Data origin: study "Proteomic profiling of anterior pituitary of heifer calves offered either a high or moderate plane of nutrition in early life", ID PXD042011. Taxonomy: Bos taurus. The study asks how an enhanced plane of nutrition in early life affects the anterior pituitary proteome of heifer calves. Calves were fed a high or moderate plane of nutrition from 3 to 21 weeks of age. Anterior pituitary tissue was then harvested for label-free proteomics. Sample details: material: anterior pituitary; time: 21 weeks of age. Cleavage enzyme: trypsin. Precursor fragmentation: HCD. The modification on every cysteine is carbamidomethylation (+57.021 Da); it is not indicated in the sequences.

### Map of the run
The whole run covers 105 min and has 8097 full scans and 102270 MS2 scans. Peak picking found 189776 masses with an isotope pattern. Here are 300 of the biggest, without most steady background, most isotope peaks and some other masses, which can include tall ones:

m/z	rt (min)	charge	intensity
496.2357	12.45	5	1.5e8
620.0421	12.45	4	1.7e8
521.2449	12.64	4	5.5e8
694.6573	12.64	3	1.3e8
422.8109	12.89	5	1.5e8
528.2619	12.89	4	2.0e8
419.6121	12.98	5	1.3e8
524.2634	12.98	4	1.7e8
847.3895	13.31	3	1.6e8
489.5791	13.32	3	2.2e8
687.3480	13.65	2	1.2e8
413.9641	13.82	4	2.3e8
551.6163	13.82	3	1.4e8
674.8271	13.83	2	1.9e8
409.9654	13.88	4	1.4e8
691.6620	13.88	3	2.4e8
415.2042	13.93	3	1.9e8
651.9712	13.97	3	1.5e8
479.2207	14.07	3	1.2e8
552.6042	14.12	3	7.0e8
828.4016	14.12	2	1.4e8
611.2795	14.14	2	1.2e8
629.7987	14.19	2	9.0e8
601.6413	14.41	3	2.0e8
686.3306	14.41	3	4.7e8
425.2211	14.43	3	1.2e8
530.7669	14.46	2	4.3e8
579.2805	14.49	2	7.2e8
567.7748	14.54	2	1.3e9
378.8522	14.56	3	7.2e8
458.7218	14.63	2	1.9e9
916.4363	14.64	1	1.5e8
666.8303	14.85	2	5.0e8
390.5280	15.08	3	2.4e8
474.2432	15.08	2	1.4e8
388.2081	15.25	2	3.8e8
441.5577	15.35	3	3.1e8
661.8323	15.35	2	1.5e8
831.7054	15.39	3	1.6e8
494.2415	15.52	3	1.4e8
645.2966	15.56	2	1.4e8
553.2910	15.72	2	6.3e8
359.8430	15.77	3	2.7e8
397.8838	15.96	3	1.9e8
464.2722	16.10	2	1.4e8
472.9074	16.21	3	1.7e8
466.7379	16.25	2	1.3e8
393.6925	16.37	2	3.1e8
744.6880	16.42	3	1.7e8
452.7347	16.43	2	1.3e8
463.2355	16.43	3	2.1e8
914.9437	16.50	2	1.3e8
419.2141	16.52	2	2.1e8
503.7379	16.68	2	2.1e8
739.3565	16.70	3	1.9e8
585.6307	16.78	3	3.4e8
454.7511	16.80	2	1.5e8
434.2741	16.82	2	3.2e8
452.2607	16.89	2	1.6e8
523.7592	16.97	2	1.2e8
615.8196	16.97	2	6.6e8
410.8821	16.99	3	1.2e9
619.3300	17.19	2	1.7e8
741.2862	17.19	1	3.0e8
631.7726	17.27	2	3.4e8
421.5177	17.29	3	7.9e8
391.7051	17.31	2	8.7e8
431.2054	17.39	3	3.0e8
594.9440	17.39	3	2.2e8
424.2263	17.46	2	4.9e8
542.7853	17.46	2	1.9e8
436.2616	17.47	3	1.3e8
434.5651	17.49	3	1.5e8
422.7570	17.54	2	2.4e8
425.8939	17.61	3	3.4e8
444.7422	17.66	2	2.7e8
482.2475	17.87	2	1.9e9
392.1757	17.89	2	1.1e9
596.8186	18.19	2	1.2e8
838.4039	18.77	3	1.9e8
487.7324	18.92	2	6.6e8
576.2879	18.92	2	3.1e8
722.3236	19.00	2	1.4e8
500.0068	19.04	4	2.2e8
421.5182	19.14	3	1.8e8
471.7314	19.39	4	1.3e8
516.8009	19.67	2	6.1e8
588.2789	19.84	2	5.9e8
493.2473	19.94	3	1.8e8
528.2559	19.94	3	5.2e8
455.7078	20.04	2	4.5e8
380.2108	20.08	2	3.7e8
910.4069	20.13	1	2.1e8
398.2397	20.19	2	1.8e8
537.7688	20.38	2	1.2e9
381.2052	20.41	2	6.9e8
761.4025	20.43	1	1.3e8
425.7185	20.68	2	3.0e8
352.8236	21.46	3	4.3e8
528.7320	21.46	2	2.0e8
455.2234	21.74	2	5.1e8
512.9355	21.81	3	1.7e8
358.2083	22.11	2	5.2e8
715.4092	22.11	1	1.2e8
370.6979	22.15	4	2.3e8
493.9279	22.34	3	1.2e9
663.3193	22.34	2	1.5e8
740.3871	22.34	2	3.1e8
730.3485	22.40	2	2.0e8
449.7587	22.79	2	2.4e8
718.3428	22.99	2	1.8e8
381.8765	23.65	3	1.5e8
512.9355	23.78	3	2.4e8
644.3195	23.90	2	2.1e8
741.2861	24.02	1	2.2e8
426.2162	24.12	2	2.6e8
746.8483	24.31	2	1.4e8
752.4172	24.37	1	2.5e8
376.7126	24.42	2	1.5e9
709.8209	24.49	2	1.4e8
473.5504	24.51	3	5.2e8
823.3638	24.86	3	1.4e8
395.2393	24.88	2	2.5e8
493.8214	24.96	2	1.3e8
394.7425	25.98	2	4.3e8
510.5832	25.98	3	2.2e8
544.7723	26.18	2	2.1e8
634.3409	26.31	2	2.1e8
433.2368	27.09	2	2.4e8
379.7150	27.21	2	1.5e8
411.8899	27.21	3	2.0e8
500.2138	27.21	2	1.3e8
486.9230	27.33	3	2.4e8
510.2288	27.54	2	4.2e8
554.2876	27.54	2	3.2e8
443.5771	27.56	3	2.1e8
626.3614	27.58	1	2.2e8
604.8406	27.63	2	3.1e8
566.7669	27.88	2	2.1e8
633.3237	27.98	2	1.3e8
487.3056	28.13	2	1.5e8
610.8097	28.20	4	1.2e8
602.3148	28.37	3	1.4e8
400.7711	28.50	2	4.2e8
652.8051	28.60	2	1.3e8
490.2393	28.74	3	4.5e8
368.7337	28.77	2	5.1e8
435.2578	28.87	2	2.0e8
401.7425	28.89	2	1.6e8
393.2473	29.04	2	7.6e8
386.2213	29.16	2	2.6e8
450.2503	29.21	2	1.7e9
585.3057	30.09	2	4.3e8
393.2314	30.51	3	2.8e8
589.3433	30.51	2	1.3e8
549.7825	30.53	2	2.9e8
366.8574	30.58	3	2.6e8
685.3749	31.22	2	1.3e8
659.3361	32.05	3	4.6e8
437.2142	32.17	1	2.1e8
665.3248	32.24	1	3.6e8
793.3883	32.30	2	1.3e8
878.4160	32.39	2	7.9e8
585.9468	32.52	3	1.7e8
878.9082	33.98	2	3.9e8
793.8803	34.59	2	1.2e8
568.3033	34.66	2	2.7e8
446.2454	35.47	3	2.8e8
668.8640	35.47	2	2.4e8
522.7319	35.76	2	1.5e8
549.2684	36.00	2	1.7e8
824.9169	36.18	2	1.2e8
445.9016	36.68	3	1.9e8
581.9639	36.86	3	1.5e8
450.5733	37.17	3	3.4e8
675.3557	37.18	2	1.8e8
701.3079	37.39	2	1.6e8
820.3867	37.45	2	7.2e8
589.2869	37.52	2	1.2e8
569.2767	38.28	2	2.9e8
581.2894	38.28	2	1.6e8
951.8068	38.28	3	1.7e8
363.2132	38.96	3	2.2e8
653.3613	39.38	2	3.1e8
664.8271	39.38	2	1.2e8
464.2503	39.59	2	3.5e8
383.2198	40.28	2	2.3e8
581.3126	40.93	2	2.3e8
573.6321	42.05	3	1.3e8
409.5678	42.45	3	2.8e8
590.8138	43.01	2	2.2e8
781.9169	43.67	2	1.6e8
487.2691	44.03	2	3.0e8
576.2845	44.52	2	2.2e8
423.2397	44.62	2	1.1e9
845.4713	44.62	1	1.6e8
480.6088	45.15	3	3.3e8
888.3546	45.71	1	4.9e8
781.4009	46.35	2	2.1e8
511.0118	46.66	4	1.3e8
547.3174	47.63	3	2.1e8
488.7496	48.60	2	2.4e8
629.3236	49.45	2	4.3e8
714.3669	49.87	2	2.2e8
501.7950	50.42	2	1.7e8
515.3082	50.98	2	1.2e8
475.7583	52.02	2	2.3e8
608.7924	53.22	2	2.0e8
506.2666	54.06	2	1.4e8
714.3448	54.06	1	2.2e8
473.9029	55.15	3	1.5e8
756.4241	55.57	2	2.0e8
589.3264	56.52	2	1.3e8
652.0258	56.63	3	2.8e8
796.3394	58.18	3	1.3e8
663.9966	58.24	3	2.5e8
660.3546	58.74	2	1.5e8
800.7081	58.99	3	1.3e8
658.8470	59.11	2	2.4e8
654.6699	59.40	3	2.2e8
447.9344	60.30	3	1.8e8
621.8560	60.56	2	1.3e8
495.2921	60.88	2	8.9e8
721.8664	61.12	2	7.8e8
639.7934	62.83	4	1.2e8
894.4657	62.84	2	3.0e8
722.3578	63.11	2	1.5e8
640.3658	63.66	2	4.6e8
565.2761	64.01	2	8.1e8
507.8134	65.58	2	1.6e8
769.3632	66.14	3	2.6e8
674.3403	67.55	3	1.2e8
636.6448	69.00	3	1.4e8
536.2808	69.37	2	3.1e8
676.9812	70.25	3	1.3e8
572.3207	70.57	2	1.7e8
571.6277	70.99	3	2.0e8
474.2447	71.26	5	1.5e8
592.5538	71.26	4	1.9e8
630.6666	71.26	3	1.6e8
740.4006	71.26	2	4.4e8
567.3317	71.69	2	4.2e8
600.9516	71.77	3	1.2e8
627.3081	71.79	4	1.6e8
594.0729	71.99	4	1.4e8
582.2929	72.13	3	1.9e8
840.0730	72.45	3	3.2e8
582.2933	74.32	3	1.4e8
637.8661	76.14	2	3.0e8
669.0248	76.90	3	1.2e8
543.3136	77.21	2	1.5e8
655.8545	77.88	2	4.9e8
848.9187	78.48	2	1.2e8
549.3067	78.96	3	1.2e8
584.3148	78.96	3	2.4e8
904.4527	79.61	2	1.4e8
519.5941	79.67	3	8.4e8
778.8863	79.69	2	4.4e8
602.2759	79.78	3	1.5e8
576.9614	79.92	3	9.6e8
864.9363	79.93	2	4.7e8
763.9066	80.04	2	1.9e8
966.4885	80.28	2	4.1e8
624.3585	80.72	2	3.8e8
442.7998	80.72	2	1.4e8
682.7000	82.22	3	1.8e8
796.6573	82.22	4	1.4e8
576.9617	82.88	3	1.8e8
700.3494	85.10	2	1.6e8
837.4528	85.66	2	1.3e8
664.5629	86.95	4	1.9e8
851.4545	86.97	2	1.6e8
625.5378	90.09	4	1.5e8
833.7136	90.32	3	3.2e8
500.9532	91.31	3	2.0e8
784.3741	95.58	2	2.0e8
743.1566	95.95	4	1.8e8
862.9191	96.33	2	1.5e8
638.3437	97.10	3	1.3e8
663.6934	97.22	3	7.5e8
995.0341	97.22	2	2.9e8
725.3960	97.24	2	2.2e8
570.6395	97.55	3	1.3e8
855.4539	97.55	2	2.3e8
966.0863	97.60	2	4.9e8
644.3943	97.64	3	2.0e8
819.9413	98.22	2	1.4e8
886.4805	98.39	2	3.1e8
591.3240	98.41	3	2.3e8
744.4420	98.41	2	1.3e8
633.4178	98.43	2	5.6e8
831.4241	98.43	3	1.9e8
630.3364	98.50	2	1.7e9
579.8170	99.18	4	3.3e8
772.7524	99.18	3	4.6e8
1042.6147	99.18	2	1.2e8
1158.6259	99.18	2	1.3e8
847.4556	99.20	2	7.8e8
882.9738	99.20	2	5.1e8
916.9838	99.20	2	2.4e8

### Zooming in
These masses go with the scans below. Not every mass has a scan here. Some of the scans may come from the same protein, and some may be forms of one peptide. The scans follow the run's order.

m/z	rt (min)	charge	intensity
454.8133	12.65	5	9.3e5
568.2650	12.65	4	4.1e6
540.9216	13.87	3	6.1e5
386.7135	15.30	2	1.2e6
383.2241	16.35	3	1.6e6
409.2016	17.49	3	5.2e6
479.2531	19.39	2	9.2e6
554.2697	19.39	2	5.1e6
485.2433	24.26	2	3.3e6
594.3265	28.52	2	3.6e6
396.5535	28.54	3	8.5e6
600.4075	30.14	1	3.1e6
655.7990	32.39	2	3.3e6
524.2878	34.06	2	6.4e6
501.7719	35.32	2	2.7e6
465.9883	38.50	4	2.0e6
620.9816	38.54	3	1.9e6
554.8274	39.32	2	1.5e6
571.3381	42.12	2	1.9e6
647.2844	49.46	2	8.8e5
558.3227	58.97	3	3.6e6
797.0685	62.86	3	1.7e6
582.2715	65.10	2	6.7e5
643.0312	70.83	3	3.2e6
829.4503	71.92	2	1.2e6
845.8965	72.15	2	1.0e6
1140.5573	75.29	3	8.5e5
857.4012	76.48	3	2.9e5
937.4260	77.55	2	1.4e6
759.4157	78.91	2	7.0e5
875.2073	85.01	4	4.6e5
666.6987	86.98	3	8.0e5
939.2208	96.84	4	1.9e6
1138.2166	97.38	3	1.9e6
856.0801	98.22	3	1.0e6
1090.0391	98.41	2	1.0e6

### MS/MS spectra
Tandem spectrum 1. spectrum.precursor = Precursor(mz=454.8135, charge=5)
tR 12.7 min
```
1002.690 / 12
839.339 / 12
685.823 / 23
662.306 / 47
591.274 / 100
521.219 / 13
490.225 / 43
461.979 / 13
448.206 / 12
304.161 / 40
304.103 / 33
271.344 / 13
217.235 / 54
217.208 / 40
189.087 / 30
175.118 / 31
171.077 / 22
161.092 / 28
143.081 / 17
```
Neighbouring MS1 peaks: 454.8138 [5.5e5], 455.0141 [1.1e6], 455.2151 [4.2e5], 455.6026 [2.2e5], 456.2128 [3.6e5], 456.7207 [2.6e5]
Putative peptide: TSEDEPRRSEGVQHATGEER
How sure: probable
Other candidates: none
Matched peaks:
- y5, 591.274
- y6, 662.306
- y4, 490.225
- y2, 304.161
- y1, 175.118
- b2, 189.087
- a2, 161.092
- b2-H2O, 171.077

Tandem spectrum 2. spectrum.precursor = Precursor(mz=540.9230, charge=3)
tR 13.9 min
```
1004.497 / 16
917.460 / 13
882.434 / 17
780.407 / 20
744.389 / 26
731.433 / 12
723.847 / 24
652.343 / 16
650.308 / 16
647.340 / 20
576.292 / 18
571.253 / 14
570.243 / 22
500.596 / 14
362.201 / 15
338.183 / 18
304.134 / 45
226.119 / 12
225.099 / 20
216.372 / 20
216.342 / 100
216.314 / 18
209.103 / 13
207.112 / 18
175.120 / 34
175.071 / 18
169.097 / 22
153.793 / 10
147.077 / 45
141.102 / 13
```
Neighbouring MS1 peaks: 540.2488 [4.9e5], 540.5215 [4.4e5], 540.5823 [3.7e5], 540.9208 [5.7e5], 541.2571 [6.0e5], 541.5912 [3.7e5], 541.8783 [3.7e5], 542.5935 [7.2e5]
Putative peptide: SSFSAHSHQSQVYR
How sure: secure
Other candidates: none
Matched peaks:
- a2, 147.077
- b3-H2O, 304.134
- y1, 175.120
- y12^2+, 723.847
- y6, 780.407
- b2, 175.071
- y2, 338.183
- y5, 652.343
- y11^2+, 650.308
- y8, 1004.497
- y7, 917.460

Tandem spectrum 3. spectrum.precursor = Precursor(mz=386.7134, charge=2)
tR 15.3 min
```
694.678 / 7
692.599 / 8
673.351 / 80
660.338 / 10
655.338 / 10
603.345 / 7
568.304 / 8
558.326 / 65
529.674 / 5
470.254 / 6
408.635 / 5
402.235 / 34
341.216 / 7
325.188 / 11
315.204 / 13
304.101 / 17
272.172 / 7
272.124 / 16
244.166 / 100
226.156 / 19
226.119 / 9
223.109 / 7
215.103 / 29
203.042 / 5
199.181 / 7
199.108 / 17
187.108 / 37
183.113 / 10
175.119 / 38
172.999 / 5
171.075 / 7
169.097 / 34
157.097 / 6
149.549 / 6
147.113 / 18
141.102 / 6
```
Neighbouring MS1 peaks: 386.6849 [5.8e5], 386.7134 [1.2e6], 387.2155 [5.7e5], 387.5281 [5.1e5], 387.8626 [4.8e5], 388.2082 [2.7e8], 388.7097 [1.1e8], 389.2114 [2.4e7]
Putative peptide: VDGVSAPK
How sure: secure
Other candidates: none
Matched peaks:
- y2, 244.166
- y7, 673.351
- y6, 558.326
- a2, 187.108
- internal AP, 169.097
- y4, 402.235
- b2, 215.103
- y2-H2O, 226.156
- y1, 147.113
- b3, 272.124
- y3, 315.204
- y7-H2O, 655.338
- internal GV, 157.097
- internal AP-CO, 141.102

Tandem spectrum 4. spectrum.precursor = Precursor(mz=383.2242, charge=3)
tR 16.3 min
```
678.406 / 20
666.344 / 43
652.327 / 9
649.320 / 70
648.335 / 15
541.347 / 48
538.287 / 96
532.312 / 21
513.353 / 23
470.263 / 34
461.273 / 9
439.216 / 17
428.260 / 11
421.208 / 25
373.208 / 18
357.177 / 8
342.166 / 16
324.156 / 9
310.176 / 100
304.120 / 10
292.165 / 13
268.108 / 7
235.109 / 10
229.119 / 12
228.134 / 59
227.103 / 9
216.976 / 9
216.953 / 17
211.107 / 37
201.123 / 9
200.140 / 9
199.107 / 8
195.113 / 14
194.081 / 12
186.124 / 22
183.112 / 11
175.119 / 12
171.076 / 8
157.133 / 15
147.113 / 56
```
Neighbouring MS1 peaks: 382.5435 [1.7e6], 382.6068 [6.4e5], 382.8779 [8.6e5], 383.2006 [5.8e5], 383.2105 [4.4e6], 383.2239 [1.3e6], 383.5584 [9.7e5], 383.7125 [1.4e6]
Putative peptide: RLSALHPPEK
How sure: secure
Other candidates: none
Matched peaks:
- y1, 147.113
- b5, 541.347
- y4, 470.263
- a5, 513.353
- b6, 678.406
- y3, 373.208
- b4, 428.260

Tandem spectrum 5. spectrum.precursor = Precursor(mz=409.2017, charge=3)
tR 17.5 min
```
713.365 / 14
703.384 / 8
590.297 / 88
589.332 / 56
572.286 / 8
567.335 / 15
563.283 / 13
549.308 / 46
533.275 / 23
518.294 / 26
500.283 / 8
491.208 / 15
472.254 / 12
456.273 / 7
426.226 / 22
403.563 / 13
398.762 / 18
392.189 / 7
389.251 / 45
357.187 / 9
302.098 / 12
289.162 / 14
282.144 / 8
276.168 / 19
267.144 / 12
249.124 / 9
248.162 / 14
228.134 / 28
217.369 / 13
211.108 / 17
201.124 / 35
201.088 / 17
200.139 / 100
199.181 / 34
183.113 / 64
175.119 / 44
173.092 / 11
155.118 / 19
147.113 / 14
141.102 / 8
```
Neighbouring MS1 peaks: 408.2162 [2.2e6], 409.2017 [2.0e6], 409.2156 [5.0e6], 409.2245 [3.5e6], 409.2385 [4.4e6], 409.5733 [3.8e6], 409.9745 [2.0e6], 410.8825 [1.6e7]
Putative peptide: LIEFCHHNR
How sure: secure
Other candidates: none
Matched peaks:
- y1, 175.119
- a2, 199.181
- y3, 426.226
- y7-H2O^2+, 491.208
- y2, 289.162
- y4, 563.283
- y4^2+, 282.144

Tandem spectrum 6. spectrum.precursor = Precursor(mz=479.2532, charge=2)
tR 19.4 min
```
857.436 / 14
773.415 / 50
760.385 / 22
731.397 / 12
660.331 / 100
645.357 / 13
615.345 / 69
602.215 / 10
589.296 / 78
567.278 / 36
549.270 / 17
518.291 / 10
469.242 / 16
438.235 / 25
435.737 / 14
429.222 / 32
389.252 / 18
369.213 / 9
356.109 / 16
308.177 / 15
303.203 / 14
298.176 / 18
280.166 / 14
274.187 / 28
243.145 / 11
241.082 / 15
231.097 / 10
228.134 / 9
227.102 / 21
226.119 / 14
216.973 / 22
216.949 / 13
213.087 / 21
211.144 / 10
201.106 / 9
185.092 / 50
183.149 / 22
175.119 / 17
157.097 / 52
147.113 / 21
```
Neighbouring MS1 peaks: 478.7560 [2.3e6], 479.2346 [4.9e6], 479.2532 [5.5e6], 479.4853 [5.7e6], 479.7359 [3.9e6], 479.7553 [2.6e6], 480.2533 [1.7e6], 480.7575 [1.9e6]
Putative peptide: SPLAGEEVR
How sure: secure
Other candidates: none
Matched peaks:
- y6, 660.331
- y5, 589.296
- a2, 157.097
- y7, 773.415
- b2, 185.092
- y2, 274.187
- internal PL-CO, 183.149
- b3, 298.176
- y1, 175.119
- b3-H2O, 280.166
- y8^2+, 435.737
- internal PL, 211.144
- b4, 369.213

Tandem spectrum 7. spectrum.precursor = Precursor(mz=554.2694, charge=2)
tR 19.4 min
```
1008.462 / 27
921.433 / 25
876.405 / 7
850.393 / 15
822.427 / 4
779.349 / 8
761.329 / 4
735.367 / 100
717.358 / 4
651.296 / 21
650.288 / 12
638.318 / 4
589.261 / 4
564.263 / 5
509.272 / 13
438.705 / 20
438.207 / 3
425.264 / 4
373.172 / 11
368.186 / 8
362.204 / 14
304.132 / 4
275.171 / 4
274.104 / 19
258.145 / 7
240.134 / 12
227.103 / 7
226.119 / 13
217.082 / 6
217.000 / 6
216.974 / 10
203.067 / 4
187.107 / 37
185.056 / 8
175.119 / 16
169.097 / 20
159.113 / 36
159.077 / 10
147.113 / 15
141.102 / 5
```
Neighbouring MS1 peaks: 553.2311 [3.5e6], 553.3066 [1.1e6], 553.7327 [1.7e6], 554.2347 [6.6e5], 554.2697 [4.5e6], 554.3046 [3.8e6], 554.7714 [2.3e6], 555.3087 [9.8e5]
Putative peptide: VSADPEFSQK
How sure: secure
Other candidates: none
Matched peaks:
- y6, 735.367
- b2, 187.107
- a2, 159.113
- y9, 1008.462
- y8, 921.433
- b2-H2O, 169.097
- internal SAD, 274.104
- y7, 850.393
- y1, 147.113
- y3, 362.204
- y4, 509.272
- b3-H2O, 240.134
- b4, 373.172
- internal SA, 159.077
- y6^2+, 368.186
- internal PE, 227.103
- b3, 258.145
- y5, 638.318
- internal PEFSQ, 589.261
- y2, 275.171
- y6-H2O, 717.358

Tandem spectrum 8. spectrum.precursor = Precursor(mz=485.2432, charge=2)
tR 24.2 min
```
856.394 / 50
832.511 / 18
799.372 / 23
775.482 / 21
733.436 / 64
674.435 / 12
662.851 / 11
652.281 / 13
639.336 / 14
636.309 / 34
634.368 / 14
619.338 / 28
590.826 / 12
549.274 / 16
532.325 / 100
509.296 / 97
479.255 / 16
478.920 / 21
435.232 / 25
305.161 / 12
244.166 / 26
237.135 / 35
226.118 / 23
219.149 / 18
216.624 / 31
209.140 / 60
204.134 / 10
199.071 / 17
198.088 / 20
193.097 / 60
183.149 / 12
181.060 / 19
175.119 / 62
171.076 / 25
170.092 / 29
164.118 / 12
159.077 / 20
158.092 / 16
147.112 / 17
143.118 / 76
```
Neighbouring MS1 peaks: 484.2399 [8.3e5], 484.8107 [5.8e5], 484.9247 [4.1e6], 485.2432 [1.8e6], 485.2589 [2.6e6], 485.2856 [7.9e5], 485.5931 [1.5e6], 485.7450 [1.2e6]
Putative peptide: LGYSNPYR
How sure: secure
Other candidates: none
Matched peaks:
- a2, 143.118
- y1, 175.119
- y7, 856.394
- y5, 636.309
- y3, 435.232
- y6, 799.372
- y4, 549.274
- y1-NH3, 158.092

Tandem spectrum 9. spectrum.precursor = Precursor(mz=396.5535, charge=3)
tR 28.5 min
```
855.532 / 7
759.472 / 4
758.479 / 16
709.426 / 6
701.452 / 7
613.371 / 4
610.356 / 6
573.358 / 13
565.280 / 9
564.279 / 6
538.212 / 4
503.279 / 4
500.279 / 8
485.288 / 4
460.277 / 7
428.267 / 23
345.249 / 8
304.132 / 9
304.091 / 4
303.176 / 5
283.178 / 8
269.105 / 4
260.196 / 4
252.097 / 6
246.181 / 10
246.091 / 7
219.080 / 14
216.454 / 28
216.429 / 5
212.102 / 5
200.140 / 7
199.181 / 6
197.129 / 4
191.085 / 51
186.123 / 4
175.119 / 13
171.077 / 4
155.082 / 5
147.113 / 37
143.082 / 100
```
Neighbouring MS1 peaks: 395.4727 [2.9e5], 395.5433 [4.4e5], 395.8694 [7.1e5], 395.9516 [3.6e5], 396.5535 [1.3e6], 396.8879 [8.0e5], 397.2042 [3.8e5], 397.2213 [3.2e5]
Putative peptide: SMNPGKLDVVK
How sure: secure
Other candidates: none
Matched peaks:
- a2, 191.085
- y1, 147.113
- y8^2+, 428.267
- y7, 758.479
- b2, 219.080
- y5, 573.358
- y2, 246.181
- internal PGK, 283.178
- y3, 345.249
- y8, 855.532
- internal MN, 246.091
- y4, 460.277
- y6, 701.452
- internal PGKLDV, 610.356
- internal PG, 155.082
- internal NP, 212.102
- y9^2+, 485.288
- internal GK, 186.123

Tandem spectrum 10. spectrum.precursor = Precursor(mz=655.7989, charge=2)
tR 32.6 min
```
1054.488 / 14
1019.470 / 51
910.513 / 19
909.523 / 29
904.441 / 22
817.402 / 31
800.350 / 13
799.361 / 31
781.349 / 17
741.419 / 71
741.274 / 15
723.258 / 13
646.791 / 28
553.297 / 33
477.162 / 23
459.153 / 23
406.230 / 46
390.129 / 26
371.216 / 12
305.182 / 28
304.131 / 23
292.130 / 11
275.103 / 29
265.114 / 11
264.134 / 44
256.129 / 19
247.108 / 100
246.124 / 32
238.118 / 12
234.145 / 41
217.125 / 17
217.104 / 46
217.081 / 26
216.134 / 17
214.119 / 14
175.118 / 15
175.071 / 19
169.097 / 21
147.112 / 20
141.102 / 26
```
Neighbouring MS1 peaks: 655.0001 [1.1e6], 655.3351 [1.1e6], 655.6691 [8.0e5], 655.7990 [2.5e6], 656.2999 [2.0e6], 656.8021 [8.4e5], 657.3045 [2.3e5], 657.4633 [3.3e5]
Putative peptide: QYDSYTFTASK
How sure: secure
Other candidates: none
Matched peaks:
- y9, 1019.470
- y4, 406.230
- a2, 264.134
- y2, 234.145
- y5, 553.297
- y7, 817.402
- b2-NH3, 275.103
- y3, 305.182
- precursor-H2O^2+, 646.791
- b3-NH3, 390.129
- b4-NH3, 477.162
- y8, 904.441
- y1, 147.112
- y2-H2O, 216.134
- b6-NH3, 741.274
- b2, 292.130

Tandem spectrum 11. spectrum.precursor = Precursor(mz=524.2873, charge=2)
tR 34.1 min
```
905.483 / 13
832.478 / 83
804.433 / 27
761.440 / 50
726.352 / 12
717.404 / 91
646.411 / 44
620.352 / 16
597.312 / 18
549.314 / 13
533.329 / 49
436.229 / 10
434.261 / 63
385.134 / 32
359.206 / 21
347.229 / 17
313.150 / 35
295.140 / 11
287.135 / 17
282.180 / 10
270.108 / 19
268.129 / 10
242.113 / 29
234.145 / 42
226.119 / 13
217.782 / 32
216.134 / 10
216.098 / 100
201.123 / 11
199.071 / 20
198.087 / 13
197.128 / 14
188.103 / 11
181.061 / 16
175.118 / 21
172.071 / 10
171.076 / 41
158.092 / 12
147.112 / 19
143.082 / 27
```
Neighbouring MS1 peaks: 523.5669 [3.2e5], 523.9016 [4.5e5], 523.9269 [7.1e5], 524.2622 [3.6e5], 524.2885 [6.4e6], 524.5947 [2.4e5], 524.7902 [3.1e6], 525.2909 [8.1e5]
Putative peptide: TNADLVSLSK
How sure: secure
Other candidates: none
Matched peaks:
- b2, 216.098
- y8, 832.478
- y4, 434.261
- y7, 761.440
- y5, 533.329
- y6, 646.411
- y2, 234.145
- b4-NH3, 385.134
- b2-NH3, 199.071
- y1, 147.112
- b3-NH3, 270.108
- y3, 347.229
- b3, 287.135
- b2-H2O, 198.087
- internal SL, 201.123
- a2, 188.103
- y2-H2O, 216.134

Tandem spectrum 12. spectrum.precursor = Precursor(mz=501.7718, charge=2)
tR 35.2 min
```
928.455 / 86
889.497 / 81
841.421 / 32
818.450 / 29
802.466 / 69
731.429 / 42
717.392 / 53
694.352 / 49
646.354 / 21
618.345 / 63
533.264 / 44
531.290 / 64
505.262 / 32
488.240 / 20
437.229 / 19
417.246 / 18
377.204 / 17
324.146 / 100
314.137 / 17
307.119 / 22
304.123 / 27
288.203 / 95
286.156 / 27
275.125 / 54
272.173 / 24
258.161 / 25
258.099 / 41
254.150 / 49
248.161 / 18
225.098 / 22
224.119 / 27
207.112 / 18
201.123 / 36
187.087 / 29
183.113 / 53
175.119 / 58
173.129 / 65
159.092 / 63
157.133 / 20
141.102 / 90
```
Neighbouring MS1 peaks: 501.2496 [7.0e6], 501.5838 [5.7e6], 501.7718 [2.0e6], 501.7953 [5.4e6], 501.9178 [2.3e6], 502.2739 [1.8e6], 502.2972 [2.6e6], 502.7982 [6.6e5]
Putative peptide: VWALGGSANK
How sure: probable
Other candidates: none
Matched peaks:
- imm W, 159.092
- y8, 717.392
- y6, 533.264
- b2, 286.156
- a2, 258.161
- y7, 646.354
Another precursor seems to contribute: IWHHSFYNELR/3 at m/z 501.25, with y1 175.119, y2 288.203, y3 417.246, b3 437.229, y4 531.290, y5 694.352, y6 841.421, y7 928.455

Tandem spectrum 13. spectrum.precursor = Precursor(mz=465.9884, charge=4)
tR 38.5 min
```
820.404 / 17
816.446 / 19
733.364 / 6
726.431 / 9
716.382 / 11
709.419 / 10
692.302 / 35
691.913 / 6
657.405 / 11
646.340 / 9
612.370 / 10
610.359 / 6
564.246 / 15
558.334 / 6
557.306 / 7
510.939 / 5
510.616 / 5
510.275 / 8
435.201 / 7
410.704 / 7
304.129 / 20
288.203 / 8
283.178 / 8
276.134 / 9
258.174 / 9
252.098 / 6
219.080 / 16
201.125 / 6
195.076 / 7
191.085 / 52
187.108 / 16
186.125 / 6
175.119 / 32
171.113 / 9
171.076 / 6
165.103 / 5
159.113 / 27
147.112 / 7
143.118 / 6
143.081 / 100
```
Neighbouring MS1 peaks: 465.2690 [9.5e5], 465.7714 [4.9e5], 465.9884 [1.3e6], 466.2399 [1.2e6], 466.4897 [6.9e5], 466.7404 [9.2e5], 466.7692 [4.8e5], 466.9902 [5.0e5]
Putative peptide: SMNPGKLDVVKQEMER
How sure: secure
Other candidates: none
Matched peaks:
- a2, 191.085
- y5, 692.302
- y1, 175.119
- y6, 820.404
- b2, 219.080
- y4, 564.246
- y12^2+, 716.382
- internal PGK, 283.178
- y13^3+, 510.275
- y3, 435.201
- y6^2+, 410.704
- internal PGKLDV, 610.359

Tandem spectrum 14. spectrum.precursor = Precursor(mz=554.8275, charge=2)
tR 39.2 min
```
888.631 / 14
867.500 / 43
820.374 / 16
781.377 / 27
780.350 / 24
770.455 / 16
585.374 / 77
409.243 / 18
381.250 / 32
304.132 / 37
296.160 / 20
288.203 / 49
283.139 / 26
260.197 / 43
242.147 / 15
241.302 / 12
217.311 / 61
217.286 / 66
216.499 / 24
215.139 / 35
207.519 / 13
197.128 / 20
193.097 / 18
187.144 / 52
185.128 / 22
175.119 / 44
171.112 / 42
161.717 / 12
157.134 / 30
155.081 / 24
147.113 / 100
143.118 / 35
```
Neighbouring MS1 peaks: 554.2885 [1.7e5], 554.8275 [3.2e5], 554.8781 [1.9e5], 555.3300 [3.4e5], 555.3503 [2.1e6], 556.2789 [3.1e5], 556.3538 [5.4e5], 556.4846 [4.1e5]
Putative peptide: GLAPGQPVTLR
How sure: secure
Other candidates: none
Matched peaks:
- y5, 585.374
- y2, 288.203
- y1, 175.119
- y8, 867.500
- b2, 171.112
- a2, 143.118
- internal PGQ, 283.139
- y7, 770.455
- b3, 242.147

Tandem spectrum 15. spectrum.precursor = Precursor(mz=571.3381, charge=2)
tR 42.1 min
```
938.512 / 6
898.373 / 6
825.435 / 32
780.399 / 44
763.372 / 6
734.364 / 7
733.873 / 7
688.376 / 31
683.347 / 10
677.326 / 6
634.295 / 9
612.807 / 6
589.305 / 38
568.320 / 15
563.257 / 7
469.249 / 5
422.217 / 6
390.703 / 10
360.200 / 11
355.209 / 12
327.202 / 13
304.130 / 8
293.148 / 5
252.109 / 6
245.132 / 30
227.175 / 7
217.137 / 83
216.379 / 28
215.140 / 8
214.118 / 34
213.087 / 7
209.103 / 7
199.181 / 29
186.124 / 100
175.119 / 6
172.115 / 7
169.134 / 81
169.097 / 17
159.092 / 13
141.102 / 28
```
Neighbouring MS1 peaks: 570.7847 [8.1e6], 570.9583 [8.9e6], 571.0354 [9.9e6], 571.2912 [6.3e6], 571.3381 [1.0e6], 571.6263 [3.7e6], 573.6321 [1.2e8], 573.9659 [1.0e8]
Putative peptide: QLVQVASQLR
How sure: uncertain
Other candidates: none
Matched peaks:
- y1, 175.119

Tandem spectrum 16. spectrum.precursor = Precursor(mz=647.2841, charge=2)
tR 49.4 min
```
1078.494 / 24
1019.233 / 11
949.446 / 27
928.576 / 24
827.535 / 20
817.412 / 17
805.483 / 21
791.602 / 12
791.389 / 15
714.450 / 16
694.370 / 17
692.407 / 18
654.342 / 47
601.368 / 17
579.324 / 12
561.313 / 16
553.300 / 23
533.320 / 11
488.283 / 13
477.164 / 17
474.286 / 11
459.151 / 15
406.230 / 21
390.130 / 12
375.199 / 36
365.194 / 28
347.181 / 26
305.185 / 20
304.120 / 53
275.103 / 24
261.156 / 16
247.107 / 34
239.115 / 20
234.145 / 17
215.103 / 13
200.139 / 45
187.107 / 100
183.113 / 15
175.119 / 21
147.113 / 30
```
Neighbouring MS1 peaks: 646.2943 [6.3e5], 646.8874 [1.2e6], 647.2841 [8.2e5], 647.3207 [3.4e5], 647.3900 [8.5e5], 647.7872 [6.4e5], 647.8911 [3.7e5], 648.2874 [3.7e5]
Compared with scan 10, this peptide measures about 17.03 Da lighter. Shared peaks include scan 10's y1, y2, y3, y4, y5 and y7. Moved by the same mass: that scan's b2 to 275.103.
Putative peptide: (pyro)-QYDSYTFTASK
How sure: secure
Other candidates: none
Matched peaks:
- y6, 654.342
- a2, 247.107
- y1, 147.113
- b2, 275.103
- y5, 553.300
- y4, 406.230
- y3, 305.185
- y2, 234.145
- b4, 477.164
- y7, 817.412
- b4-H2O, 459.151
- b3, 390.130

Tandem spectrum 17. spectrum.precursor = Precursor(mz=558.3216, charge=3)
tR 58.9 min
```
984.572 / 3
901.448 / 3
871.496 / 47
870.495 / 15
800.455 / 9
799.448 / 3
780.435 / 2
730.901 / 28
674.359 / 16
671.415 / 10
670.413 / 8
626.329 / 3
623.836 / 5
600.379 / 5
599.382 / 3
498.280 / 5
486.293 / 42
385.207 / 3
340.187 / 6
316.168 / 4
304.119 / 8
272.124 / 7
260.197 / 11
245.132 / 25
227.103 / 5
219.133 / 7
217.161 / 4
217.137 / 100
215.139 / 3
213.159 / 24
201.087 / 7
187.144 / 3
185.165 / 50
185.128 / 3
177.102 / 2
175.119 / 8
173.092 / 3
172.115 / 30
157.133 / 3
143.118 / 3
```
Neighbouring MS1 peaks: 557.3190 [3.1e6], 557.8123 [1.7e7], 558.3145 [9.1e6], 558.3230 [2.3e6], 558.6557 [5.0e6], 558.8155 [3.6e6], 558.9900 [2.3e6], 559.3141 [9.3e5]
Putative peptide: LVITNTLFQQPSRR
How sure: probable
Other candidates: none
Matched peaks:
- a2, 185.165
- y12^2+, 730.901
- b2, 213.159
- y11^2+, 674.359
- y1, 175.119
- y4-NH3, 498.280
- y10^2+, 623.836
- y13^2+, 780.435

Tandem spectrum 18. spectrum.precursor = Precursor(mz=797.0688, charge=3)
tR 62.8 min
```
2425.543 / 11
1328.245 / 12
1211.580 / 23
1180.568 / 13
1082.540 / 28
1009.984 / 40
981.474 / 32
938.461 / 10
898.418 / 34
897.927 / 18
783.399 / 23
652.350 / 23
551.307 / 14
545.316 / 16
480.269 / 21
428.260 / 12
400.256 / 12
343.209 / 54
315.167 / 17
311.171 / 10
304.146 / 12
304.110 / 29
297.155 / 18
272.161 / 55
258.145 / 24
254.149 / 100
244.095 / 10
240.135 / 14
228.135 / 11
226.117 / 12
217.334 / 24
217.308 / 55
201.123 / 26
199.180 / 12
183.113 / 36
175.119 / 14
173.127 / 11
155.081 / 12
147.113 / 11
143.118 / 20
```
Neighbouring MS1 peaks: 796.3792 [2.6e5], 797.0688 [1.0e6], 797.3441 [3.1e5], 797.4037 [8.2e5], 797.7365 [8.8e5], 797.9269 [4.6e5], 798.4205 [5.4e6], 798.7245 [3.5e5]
Putative peptide: LSAVGPAGSGGPNLEALDMTAHPAR
How sure: secure
Other candidates: none
Matched peaks:
- b3-H2O, 254.149
- b3, 272.161
- y3, 343.209
- y21^2+, 1009.984
- b2-H2O, 183.113
- y8, 898.418
- y20^2+, 981.474
- y10, 1082.540
- b2, 201.123
- internal SAV, 258.145
- y11, 1211.580
- y6, 652.350
- y7, 783.399
- y4, 480.269
- internal SAVG, 315.167
- internal SAV-H2O, 240.135
- y1, 175.119
- y5, 551.307
- internal GP, 155.081
- internal GPA, 226.117
- internal NL, 228.135
- a2, 173.127

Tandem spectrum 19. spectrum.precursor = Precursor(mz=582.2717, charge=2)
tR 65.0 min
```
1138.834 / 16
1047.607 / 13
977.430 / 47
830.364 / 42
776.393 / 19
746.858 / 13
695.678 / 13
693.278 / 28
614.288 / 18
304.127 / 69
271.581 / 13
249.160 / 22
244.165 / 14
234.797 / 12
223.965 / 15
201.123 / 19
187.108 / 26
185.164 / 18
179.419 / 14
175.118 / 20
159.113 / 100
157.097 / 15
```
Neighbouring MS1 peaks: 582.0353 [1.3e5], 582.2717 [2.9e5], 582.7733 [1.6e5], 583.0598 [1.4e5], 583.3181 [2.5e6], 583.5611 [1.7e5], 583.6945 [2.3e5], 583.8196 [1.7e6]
Putative peptide: SVFSEYFER
How sure: secure
Other candidates: none
Matched peaks:
- a2, 159.113
- y7, 977.430
- y6, 830.364
- b2, 187.108
- y1, 175.118
- y4, 614.288

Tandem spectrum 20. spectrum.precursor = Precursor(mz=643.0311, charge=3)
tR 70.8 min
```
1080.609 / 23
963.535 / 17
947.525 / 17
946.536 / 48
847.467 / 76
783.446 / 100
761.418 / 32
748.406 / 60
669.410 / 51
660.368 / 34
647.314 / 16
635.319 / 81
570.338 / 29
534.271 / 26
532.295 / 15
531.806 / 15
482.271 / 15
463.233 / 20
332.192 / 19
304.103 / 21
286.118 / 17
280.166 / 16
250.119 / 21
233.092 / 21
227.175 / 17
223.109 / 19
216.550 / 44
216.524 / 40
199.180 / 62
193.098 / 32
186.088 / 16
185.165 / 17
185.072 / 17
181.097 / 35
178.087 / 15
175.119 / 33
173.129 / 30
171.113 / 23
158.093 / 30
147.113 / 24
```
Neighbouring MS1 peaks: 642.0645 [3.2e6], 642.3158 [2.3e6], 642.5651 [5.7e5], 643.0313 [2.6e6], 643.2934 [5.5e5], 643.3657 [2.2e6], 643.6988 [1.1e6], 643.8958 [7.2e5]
Putative peptide: IRVNSVNPTVVLTAMGQK
How sure: secure
Other candidates: none
Matched peaks:
- b7, 783.446
- y6, 635.319
- y8, 847.467
- y7, 748.406
- b6, 669.410
- y9, 946.536
- internal GQ-CO, 158.093
- b5, 570.338
- y5, 534.271
- y1, 147.113
- b10, 1080.609
- y4, 463.233
- y3, 332.192
- b9-H2O, 963.535
- internal GQ, 186.088
- b9-H2O^2+, 482.271
- b10-NH3^2+, 532.295
- b10-H2O^2+, 531.806

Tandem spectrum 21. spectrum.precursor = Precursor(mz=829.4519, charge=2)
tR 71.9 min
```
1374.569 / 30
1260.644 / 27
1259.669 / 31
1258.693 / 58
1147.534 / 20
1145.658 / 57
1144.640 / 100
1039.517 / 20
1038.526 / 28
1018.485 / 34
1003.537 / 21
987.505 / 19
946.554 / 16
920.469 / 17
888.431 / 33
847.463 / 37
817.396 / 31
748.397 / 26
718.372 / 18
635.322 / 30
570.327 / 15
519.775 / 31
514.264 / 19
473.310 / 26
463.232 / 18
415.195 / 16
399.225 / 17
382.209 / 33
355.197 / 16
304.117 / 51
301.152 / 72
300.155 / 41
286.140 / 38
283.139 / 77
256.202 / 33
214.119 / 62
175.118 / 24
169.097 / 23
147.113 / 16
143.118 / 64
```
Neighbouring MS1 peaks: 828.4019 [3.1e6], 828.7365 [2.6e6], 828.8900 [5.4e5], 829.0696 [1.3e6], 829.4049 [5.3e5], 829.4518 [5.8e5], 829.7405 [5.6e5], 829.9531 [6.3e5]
Compared with scan 20, this peptide measures about 269.18 Da lighter. Recurring here: scan 20's y1, y4, y6, y7, y8 and y9. Moved by the same mass: scan 20's b5 to 301.152 (b3 here), b7 to 514.264 (b5 here).
Putative peptide: VNSVNPTVVLTAMGQK
How sure: secure
Other candidates: none
Matched peaks:
- y11, 1144.640
- b3-H2O, 283.139
- b3, 301.152
- b2, 214.119
- y12, 1258.693
- y8, 847.463
- b4-H2O, 382.209
- y6, 635.322
- y7, 748.397
- b5, 514.264
- y4, 463.232
- y9, 946.554
- y1, 147.113
- internal NSVN, 415.195
Another precursor seems to contribute: VDAILCVAGGWAGGNAK/2 at m/z 829.92, with b3 286.140, b4 399.225, y9 817.396, y10 888.431, y11 987.505, y12 1147.534

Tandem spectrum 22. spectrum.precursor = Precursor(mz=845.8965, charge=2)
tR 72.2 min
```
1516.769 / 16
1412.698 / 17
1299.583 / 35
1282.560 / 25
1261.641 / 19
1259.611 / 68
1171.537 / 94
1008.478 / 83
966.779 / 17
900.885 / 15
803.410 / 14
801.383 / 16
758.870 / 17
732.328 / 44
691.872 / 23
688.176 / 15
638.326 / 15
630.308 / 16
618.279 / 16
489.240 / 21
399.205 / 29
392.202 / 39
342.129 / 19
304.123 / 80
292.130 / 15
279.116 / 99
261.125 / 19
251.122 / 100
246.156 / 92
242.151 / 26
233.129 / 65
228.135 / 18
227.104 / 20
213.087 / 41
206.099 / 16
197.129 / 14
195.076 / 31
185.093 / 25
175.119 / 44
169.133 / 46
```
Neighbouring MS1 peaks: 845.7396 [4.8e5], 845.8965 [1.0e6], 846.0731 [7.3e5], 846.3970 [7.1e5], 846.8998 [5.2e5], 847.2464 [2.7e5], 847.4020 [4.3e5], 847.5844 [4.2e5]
Putative peptide: MFLQYYLNEQGER
How sure: secure
Other candidates: none
Matched peaks:
- a2, 251.122
- b2, 279.116
- y9, 1171.537
- y8, 1008.478
- y6, 732.328
- y1, 175.119
- b3, 392.202
- y10, 1299.583
- internal LQ, 242.151
- y10-NH3, 1282.560
- y4, 489.240
- internal LN, 228.135
- y11, 1412.698
- y5, 618.279
- internal QY, 292.130

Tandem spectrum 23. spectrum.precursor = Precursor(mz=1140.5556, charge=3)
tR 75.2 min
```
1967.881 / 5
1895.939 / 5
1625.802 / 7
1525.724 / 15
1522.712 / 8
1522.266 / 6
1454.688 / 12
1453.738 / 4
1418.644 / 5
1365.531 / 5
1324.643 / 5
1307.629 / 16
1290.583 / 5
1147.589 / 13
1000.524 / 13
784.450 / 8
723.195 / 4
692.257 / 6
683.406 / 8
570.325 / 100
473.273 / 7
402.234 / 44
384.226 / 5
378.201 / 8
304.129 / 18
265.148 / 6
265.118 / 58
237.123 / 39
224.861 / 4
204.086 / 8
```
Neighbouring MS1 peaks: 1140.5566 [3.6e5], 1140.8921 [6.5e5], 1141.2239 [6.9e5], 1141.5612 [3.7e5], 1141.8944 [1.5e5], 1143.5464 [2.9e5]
Putative peptide: no confident match

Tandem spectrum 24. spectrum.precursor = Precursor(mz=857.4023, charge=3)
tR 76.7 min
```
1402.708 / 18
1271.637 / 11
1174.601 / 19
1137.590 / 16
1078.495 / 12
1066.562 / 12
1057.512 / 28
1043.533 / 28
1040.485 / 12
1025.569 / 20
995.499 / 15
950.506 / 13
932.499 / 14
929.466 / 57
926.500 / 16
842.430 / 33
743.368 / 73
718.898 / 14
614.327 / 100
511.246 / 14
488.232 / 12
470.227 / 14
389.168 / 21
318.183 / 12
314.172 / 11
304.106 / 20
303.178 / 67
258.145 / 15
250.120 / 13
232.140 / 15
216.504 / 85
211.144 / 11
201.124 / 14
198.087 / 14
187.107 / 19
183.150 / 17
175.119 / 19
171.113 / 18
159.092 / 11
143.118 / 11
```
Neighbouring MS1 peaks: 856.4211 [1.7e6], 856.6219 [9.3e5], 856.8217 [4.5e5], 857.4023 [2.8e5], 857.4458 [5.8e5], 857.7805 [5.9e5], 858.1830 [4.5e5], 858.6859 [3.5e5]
Putative peptide: no confident match

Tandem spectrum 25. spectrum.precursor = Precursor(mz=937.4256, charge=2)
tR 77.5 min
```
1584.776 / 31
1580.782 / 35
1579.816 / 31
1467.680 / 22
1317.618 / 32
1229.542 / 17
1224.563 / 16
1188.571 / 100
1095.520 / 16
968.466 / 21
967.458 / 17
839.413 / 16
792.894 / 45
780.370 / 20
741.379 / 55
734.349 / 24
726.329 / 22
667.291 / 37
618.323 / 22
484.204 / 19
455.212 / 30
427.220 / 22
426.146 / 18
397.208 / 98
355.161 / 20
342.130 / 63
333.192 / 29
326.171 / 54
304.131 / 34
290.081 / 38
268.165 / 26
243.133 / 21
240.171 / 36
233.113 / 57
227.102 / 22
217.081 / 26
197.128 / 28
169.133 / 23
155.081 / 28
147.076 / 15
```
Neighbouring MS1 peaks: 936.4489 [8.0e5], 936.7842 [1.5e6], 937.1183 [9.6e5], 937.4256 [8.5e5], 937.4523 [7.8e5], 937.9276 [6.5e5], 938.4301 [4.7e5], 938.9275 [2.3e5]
Putative peptide: ECPGIEPVCVDLGDWK
How sure: probable
Other candidates: none
Matched peaks:
- y10, 1188.571
- internal PGIE, 397.208
- internal EPV, 326.171
- y14^2+, 792.894
- b2, 290.081
- y11, 1317.618
- y14, 1584.776
- y2, 333.192
- internal PGI, 268.165
- y5, 618.323
- b4-H2O, 426.146

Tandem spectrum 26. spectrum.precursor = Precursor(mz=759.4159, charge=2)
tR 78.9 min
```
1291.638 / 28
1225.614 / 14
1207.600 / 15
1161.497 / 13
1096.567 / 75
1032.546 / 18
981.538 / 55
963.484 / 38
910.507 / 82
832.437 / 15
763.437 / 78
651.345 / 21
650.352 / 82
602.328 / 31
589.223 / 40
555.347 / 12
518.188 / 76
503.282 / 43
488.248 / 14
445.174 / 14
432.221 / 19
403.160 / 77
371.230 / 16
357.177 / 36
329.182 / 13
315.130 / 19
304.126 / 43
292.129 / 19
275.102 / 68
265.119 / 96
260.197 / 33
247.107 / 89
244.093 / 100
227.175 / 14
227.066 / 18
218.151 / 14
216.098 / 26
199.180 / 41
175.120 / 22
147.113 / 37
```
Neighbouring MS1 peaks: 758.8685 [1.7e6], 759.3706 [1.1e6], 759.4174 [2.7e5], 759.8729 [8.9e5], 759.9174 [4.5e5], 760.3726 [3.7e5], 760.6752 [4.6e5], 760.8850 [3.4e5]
Putative peptide: IISQLMAETEALAK
How sure: probable
Other candidates: none
Matched peaks:
- a2, 199.180
- y9, 963.484
- y1, 147.113
- y12, 1291.638
- y8, 832.437
- b2, 227.175
- y2, 218.151
- b5, 555.347

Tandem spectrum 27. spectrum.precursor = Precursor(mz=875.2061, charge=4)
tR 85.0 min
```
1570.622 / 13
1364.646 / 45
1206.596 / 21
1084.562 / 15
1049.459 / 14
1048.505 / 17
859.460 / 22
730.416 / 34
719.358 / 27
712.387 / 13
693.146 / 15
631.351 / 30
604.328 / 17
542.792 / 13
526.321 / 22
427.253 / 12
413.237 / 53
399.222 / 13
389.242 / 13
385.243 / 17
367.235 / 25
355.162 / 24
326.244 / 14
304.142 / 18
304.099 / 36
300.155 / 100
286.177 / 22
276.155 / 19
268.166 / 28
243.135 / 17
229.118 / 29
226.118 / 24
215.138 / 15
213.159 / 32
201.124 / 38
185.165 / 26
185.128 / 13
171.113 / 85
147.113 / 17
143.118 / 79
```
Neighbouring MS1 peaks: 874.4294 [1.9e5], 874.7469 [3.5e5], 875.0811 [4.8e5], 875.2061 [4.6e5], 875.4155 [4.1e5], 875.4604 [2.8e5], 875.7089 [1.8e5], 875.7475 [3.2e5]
Putative peptide: EVVILFSAHSLPMSVVNRGDPYPQEVGATVQR at M+2
How sure: uncertain
Other candidates: EVVILFSAHSLPMSVVN(deam)RGDPYPQEVGATVQR at M+1 (outside chance)
A deamidated peptide is hard to tell from a heavier isotope of the unmodified one.
Matched peaks (top candidate):
- a2, 201.124
- y7, 730.416
- y6, 631.351
- b2, 229.118
- y8, 859.460
- y10, 1084.562
- y10^2+, 542.792

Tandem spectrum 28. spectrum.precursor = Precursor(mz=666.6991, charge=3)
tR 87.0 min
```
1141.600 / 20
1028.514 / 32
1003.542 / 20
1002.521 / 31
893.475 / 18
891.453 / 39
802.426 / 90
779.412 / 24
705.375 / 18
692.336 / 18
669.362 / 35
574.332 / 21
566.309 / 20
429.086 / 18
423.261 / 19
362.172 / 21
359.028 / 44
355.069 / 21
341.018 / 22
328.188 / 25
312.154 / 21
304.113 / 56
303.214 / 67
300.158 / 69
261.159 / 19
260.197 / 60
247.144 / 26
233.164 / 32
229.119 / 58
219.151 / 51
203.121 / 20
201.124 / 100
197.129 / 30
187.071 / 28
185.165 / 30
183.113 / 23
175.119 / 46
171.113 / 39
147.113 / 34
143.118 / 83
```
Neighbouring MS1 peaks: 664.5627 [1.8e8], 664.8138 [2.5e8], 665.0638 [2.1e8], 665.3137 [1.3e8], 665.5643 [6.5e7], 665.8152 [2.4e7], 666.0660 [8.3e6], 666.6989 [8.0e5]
Putative peptide: EVVILFSAHSLPMSVVNR
How sure: probable
Other candidates: none
Matched peaks:
- a2, 201.124
- y7, 802.426
- b2, 229.119
- y1, 175.119
- b3, 328.188
- y14^2+, 779.412
- y5, 574.332
- b4-H2O, 423.261
- y6, 705.375

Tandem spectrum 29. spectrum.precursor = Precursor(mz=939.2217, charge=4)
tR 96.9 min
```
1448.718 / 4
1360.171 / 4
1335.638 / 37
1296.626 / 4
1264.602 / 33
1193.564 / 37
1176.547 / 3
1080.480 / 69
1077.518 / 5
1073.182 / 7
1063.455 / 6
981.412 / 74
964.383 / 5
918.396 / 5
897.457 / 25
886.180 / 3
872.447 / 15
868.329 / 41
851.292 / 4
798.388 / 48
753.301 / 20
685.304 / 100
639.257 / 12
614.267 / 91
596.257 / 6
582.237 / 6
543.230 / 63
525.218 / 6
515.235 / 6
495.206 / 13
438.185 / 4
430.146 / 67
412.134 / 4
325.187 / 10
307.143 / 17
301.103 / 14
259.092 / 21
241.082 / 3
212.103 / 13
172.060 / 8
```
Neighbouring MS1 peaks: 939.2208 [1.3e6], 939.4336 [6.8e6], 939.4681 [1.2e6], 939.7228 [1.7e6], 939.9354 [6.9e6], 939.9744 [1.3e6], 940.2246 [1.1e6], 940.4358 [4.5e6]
Putative peptide: VIPNLPSEGQPALVEIHSMETLLQHTPEQEEMR at M+1
How sure: outside chance
Other candidates: none
Matched peaks:
- y7, 918.396

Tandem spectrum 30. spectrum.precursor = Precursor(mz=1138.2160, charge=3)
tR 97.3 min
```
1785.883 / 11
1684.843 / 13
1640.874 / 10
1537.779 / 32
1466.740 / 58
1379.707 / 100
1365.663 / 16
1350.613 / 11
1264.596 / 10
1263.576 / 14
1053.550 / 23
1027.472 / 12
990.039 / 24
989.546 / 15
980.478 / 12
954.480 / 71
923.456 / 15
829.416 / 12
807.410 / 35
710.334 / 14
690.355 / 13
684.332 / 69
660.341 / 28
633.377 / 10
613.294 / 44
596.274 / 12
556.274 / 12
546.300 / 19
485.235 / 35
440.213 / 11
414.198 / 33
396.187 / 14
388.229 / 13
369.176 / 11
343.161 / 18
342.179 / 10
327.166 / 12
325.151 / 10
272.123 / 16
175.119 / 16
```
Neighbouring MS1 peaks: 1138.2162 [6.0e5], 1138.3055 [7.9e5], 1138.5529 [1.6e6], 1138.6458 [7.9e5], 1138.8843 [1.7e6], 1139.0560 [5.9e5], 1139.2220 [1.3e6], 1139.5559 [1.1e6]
Putative peptide: AEAAAAQAPAAGPGQMSFTFASPTQVFFNSANVR
How sure: secure
Other candidates: none
Matched peaks:
- y12, 1379.707
- y8, 954.480
- b8, 684.332
- y13, 1466.740
- b7, 613.294
- b6, 485.235
- y7, 807.410
- b5, 414.198
- y14, 1537.779
- y6, 660.341
- y9, 1053.550
- y5, 546.300
- b4, 343.161
- b3, 272.123
- y1, 175.119
- b11, 923.456
- b5-H2O, 396.187
- y3, 388.229
- y15, 1684.843
- y12^2+, 690.355
- b7-NH3, 596.274
- internal PTQ, 327.166
- b12, 980.478
- y16, 1785.883
- b4-H2O, 325.151
- internal AAAQ, 342.179

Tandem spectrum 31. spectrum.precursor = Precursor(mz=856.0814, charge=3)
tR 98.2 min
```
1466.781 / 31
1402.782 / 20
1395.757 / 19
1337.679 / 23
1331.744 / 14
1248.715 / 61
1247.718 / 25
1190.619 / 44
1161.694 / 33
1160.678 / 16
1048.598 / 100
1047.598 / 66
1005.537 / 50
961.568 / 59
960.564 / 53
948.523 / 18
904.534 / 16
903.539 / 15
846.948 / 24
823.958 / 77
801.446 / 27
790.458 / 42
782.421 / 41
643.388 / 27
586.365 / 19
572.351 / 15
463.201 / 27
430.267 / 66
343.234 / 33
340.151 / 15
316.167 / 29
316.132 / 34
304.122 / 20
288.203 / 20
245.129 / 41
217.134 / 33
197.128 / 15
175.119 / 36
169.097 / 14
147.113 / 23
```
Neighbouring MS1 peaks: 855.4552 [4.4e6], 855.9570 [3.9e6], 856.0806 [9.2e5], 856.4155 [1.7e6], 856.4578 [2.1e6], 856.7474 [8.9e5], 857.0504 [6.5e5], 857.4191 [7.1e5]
Putative peptide: QIDASSFTMTFFGQGFSQGVSPVK
How sure: probable
Other candidates: none
Matched peaks:
- y4, 430.267
- y10, 1005.537
- y12, 1190.619
- y3, 343.234
- y8, 801.446
- y13, 1337.679
- y1, 147.113
- y9, 948.523
- b3-NH3, 340.151
Another precursor seems to contribute: FPAM(ox)SLSGLFANAVLR/2 at m/z 855.46, with y1 175.119, b2 245.129, y2 288.203, b3 316.167, b4 463.201, y5 572.351, y6 643.388, y7 790.458, y8 903.539, y9 960.564, y10 1047.598, y11 1160.678, y12 1247.718

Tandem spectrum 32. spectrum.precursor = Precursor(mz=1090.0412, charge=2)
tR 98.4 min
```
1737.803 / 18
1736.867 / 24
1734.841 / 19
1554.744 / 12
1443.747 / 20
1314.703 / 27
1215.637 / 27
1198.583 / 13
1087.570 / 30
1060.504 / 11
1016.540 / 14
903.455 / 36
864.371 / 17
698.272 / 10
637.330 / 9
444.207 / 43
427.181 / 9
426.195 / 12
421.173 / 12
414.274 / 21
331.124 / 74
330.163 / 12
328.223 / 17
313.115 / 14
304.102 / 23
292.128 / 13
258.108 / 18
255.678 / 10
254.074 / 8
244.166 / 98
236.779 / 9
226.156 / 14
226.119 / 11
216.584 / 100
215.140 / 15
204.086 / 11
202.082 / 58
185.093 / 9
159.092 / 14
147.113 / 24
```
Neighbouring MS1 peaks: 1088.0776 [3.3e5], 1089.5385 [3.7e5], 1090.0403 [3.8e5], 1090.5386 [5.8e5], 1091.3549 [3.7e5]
Putative peptide: NSEIYQEVQAICDTLGIPK at M+1
How sure: secure
Other candidates: none
Matched peaks:
- y2, 244.166
- b3, 331.124
- b2, 202.082
- b4, 444.207
- y8, 903.455
- y10, 1087.570
- y12, 1314.703
- y11, 1215.637
- y1, 147.113
- y4, 414.274
- y13, 1443.747
- internal QE, 258.108
- b7, 864.371
- internal TL, 215.140
- y2-H2O, 226.156
- b3-H2O, 313.115
- y9, 1016.540
- internal YQ, 292.128
- b4-H2O, 426.195
- internal YQE, 421.173
- internal SEI, 330.163
- b4-NH3, 427.181

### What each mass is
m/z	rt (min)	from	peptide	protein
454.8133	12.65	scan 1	TSEDEPRRSEGVQHATGEER	CFDP2
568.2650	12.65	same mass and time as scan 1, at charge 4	TSEDEPRRSEGVQHATGEER	CFDP2
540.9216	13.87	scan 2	SSFSAHSHQSQVYR	SEC16A
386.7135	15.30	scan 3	VDGVSAPK	EIF4B
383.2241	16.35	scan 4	RLSALHPPEK	SRPRA
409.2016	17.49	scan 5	LIEFCHHNR	CFDP2
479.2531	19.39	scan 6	SPLAGEEVR	CFDP2
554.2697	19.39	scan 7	VSADPEFSQK	Uncharacterized protein (G3N1E7)
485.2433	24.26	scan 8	LGYSNPYR	FECH
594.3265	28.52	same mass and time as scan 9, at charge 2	SMNPGKLDVVK	CFDP2
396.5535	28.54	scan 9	SMNPGKLDVVK	CFDP2
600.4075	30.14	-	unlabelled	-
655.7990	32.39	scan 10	QYDSYTFTASK	TMED7
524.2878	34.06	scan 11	TNADLVSLSK	Uncharacterized protein (G3N1E7)
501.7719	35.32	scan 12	VWALGGSANK	SRPRA
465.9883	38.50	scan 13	SMNPGKLDVVKQEMER	CFDP2
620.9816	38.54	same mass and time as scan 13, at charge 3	SMNPGKLDVVKQEMER	CFDP2
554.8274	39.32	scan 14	GLAPGQPVTLR	ACOT2
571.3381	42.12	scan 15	QLVQVASQLR (uncertain)	SEC16A, if the peptide is right
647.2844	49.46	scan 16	(pyro)-QYDSYTFTASK	TMED7
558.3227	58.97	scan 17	LVITNTLFQQPSRR	CFDP2
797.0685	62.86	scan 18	LSAVGPAGSGGPNLEALDMTAHPAR	SEC16A
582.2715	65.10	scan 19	SVFSEYFER	RIGI
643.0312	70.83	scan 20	IRVNSVNPTVVLTAMGQK	Uncharacterized protein (G3N1E7)
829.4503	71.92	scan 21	VNSVNPTVVLTAMGQK	Uncharacterized protein (G3N1E7)
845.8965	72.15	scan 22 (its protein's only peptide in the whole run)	MFLQYYLNEQGER	NOP10 (rests on one peptide)
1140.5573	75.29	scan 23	unlabelled	-
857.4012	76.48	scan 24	unlabelled	-
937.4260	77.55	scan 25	ECPGIEPVCVDLGDWK	Uncharacterized protein (G3N1E7)
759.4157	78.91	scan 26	IISQLMAETEALAK	RIGI
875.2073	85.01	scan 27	EVVILFSAHSLPMSVVNRGDPYPQEVGATVQR at M+2 (uncertain)	FECH, if the peptide is right
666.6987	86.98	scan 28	EVVILFSAHSLPMSVVNR	FECH
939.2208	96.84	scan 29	VIPNLPSEGQPALVEIHSMETLLQHTPEQEEMR at M+1 (only a guess)	SEC16A, if the peptide is right
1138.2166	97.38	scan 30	AEAAAAQAPAAGPGQMSFTFASPTQVFFNSANVR	ATP5F1D
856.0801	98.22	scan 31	QIDASSFTMTFFGQGFSQGVSPVK	SCCPDH
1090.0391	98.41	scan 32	NSEIYQEVQAICDTLGIPK at M+1	FAM98B

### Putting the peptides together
- Scans 1, 5, 6, 9, 13 and 17: 6 peptides of Craniofacial development protein 2 (CFDP2, O02751). These scans cover residues 165-173, 185-204, 252-267 and 411-433 of its 592 residues.
- Scans 2 and 18: 2 peptides of Protein transport protein sec16 (SEC16A, F1N6K7). These scans cover residues 496-520 and 1348-1361 of its 2328 residues. Scans 15 and 29 may belong here too.
- Scans 4 and 12: 2 peptides of Signal recognition particle receptor subunit alpha (SRPRA, Q3MHE8). These scans cover residues 248-257 and 472-481 of its 639 residues.
- Scans 7, 11, 20, 21 and 25: 5 peptides of Uncharacterized protein (LOC782391, G3N1E7). These scans cover residues 40-65 and 172-199 of its 244 residues.
- Scans 8 and 28: 2 peptides of Ferrochelatase, mitochondrial (FECH, P22600). These scans cover residues 248-265 and 284-291 of its 416 residues. Scan 27 may belong here too.
- Scans 19 and 26: 2 peptides of RNA helicase (RIGI, A0ABI0NX25). These scans cover residues 381-389 and 547-560 of its 1017 residues.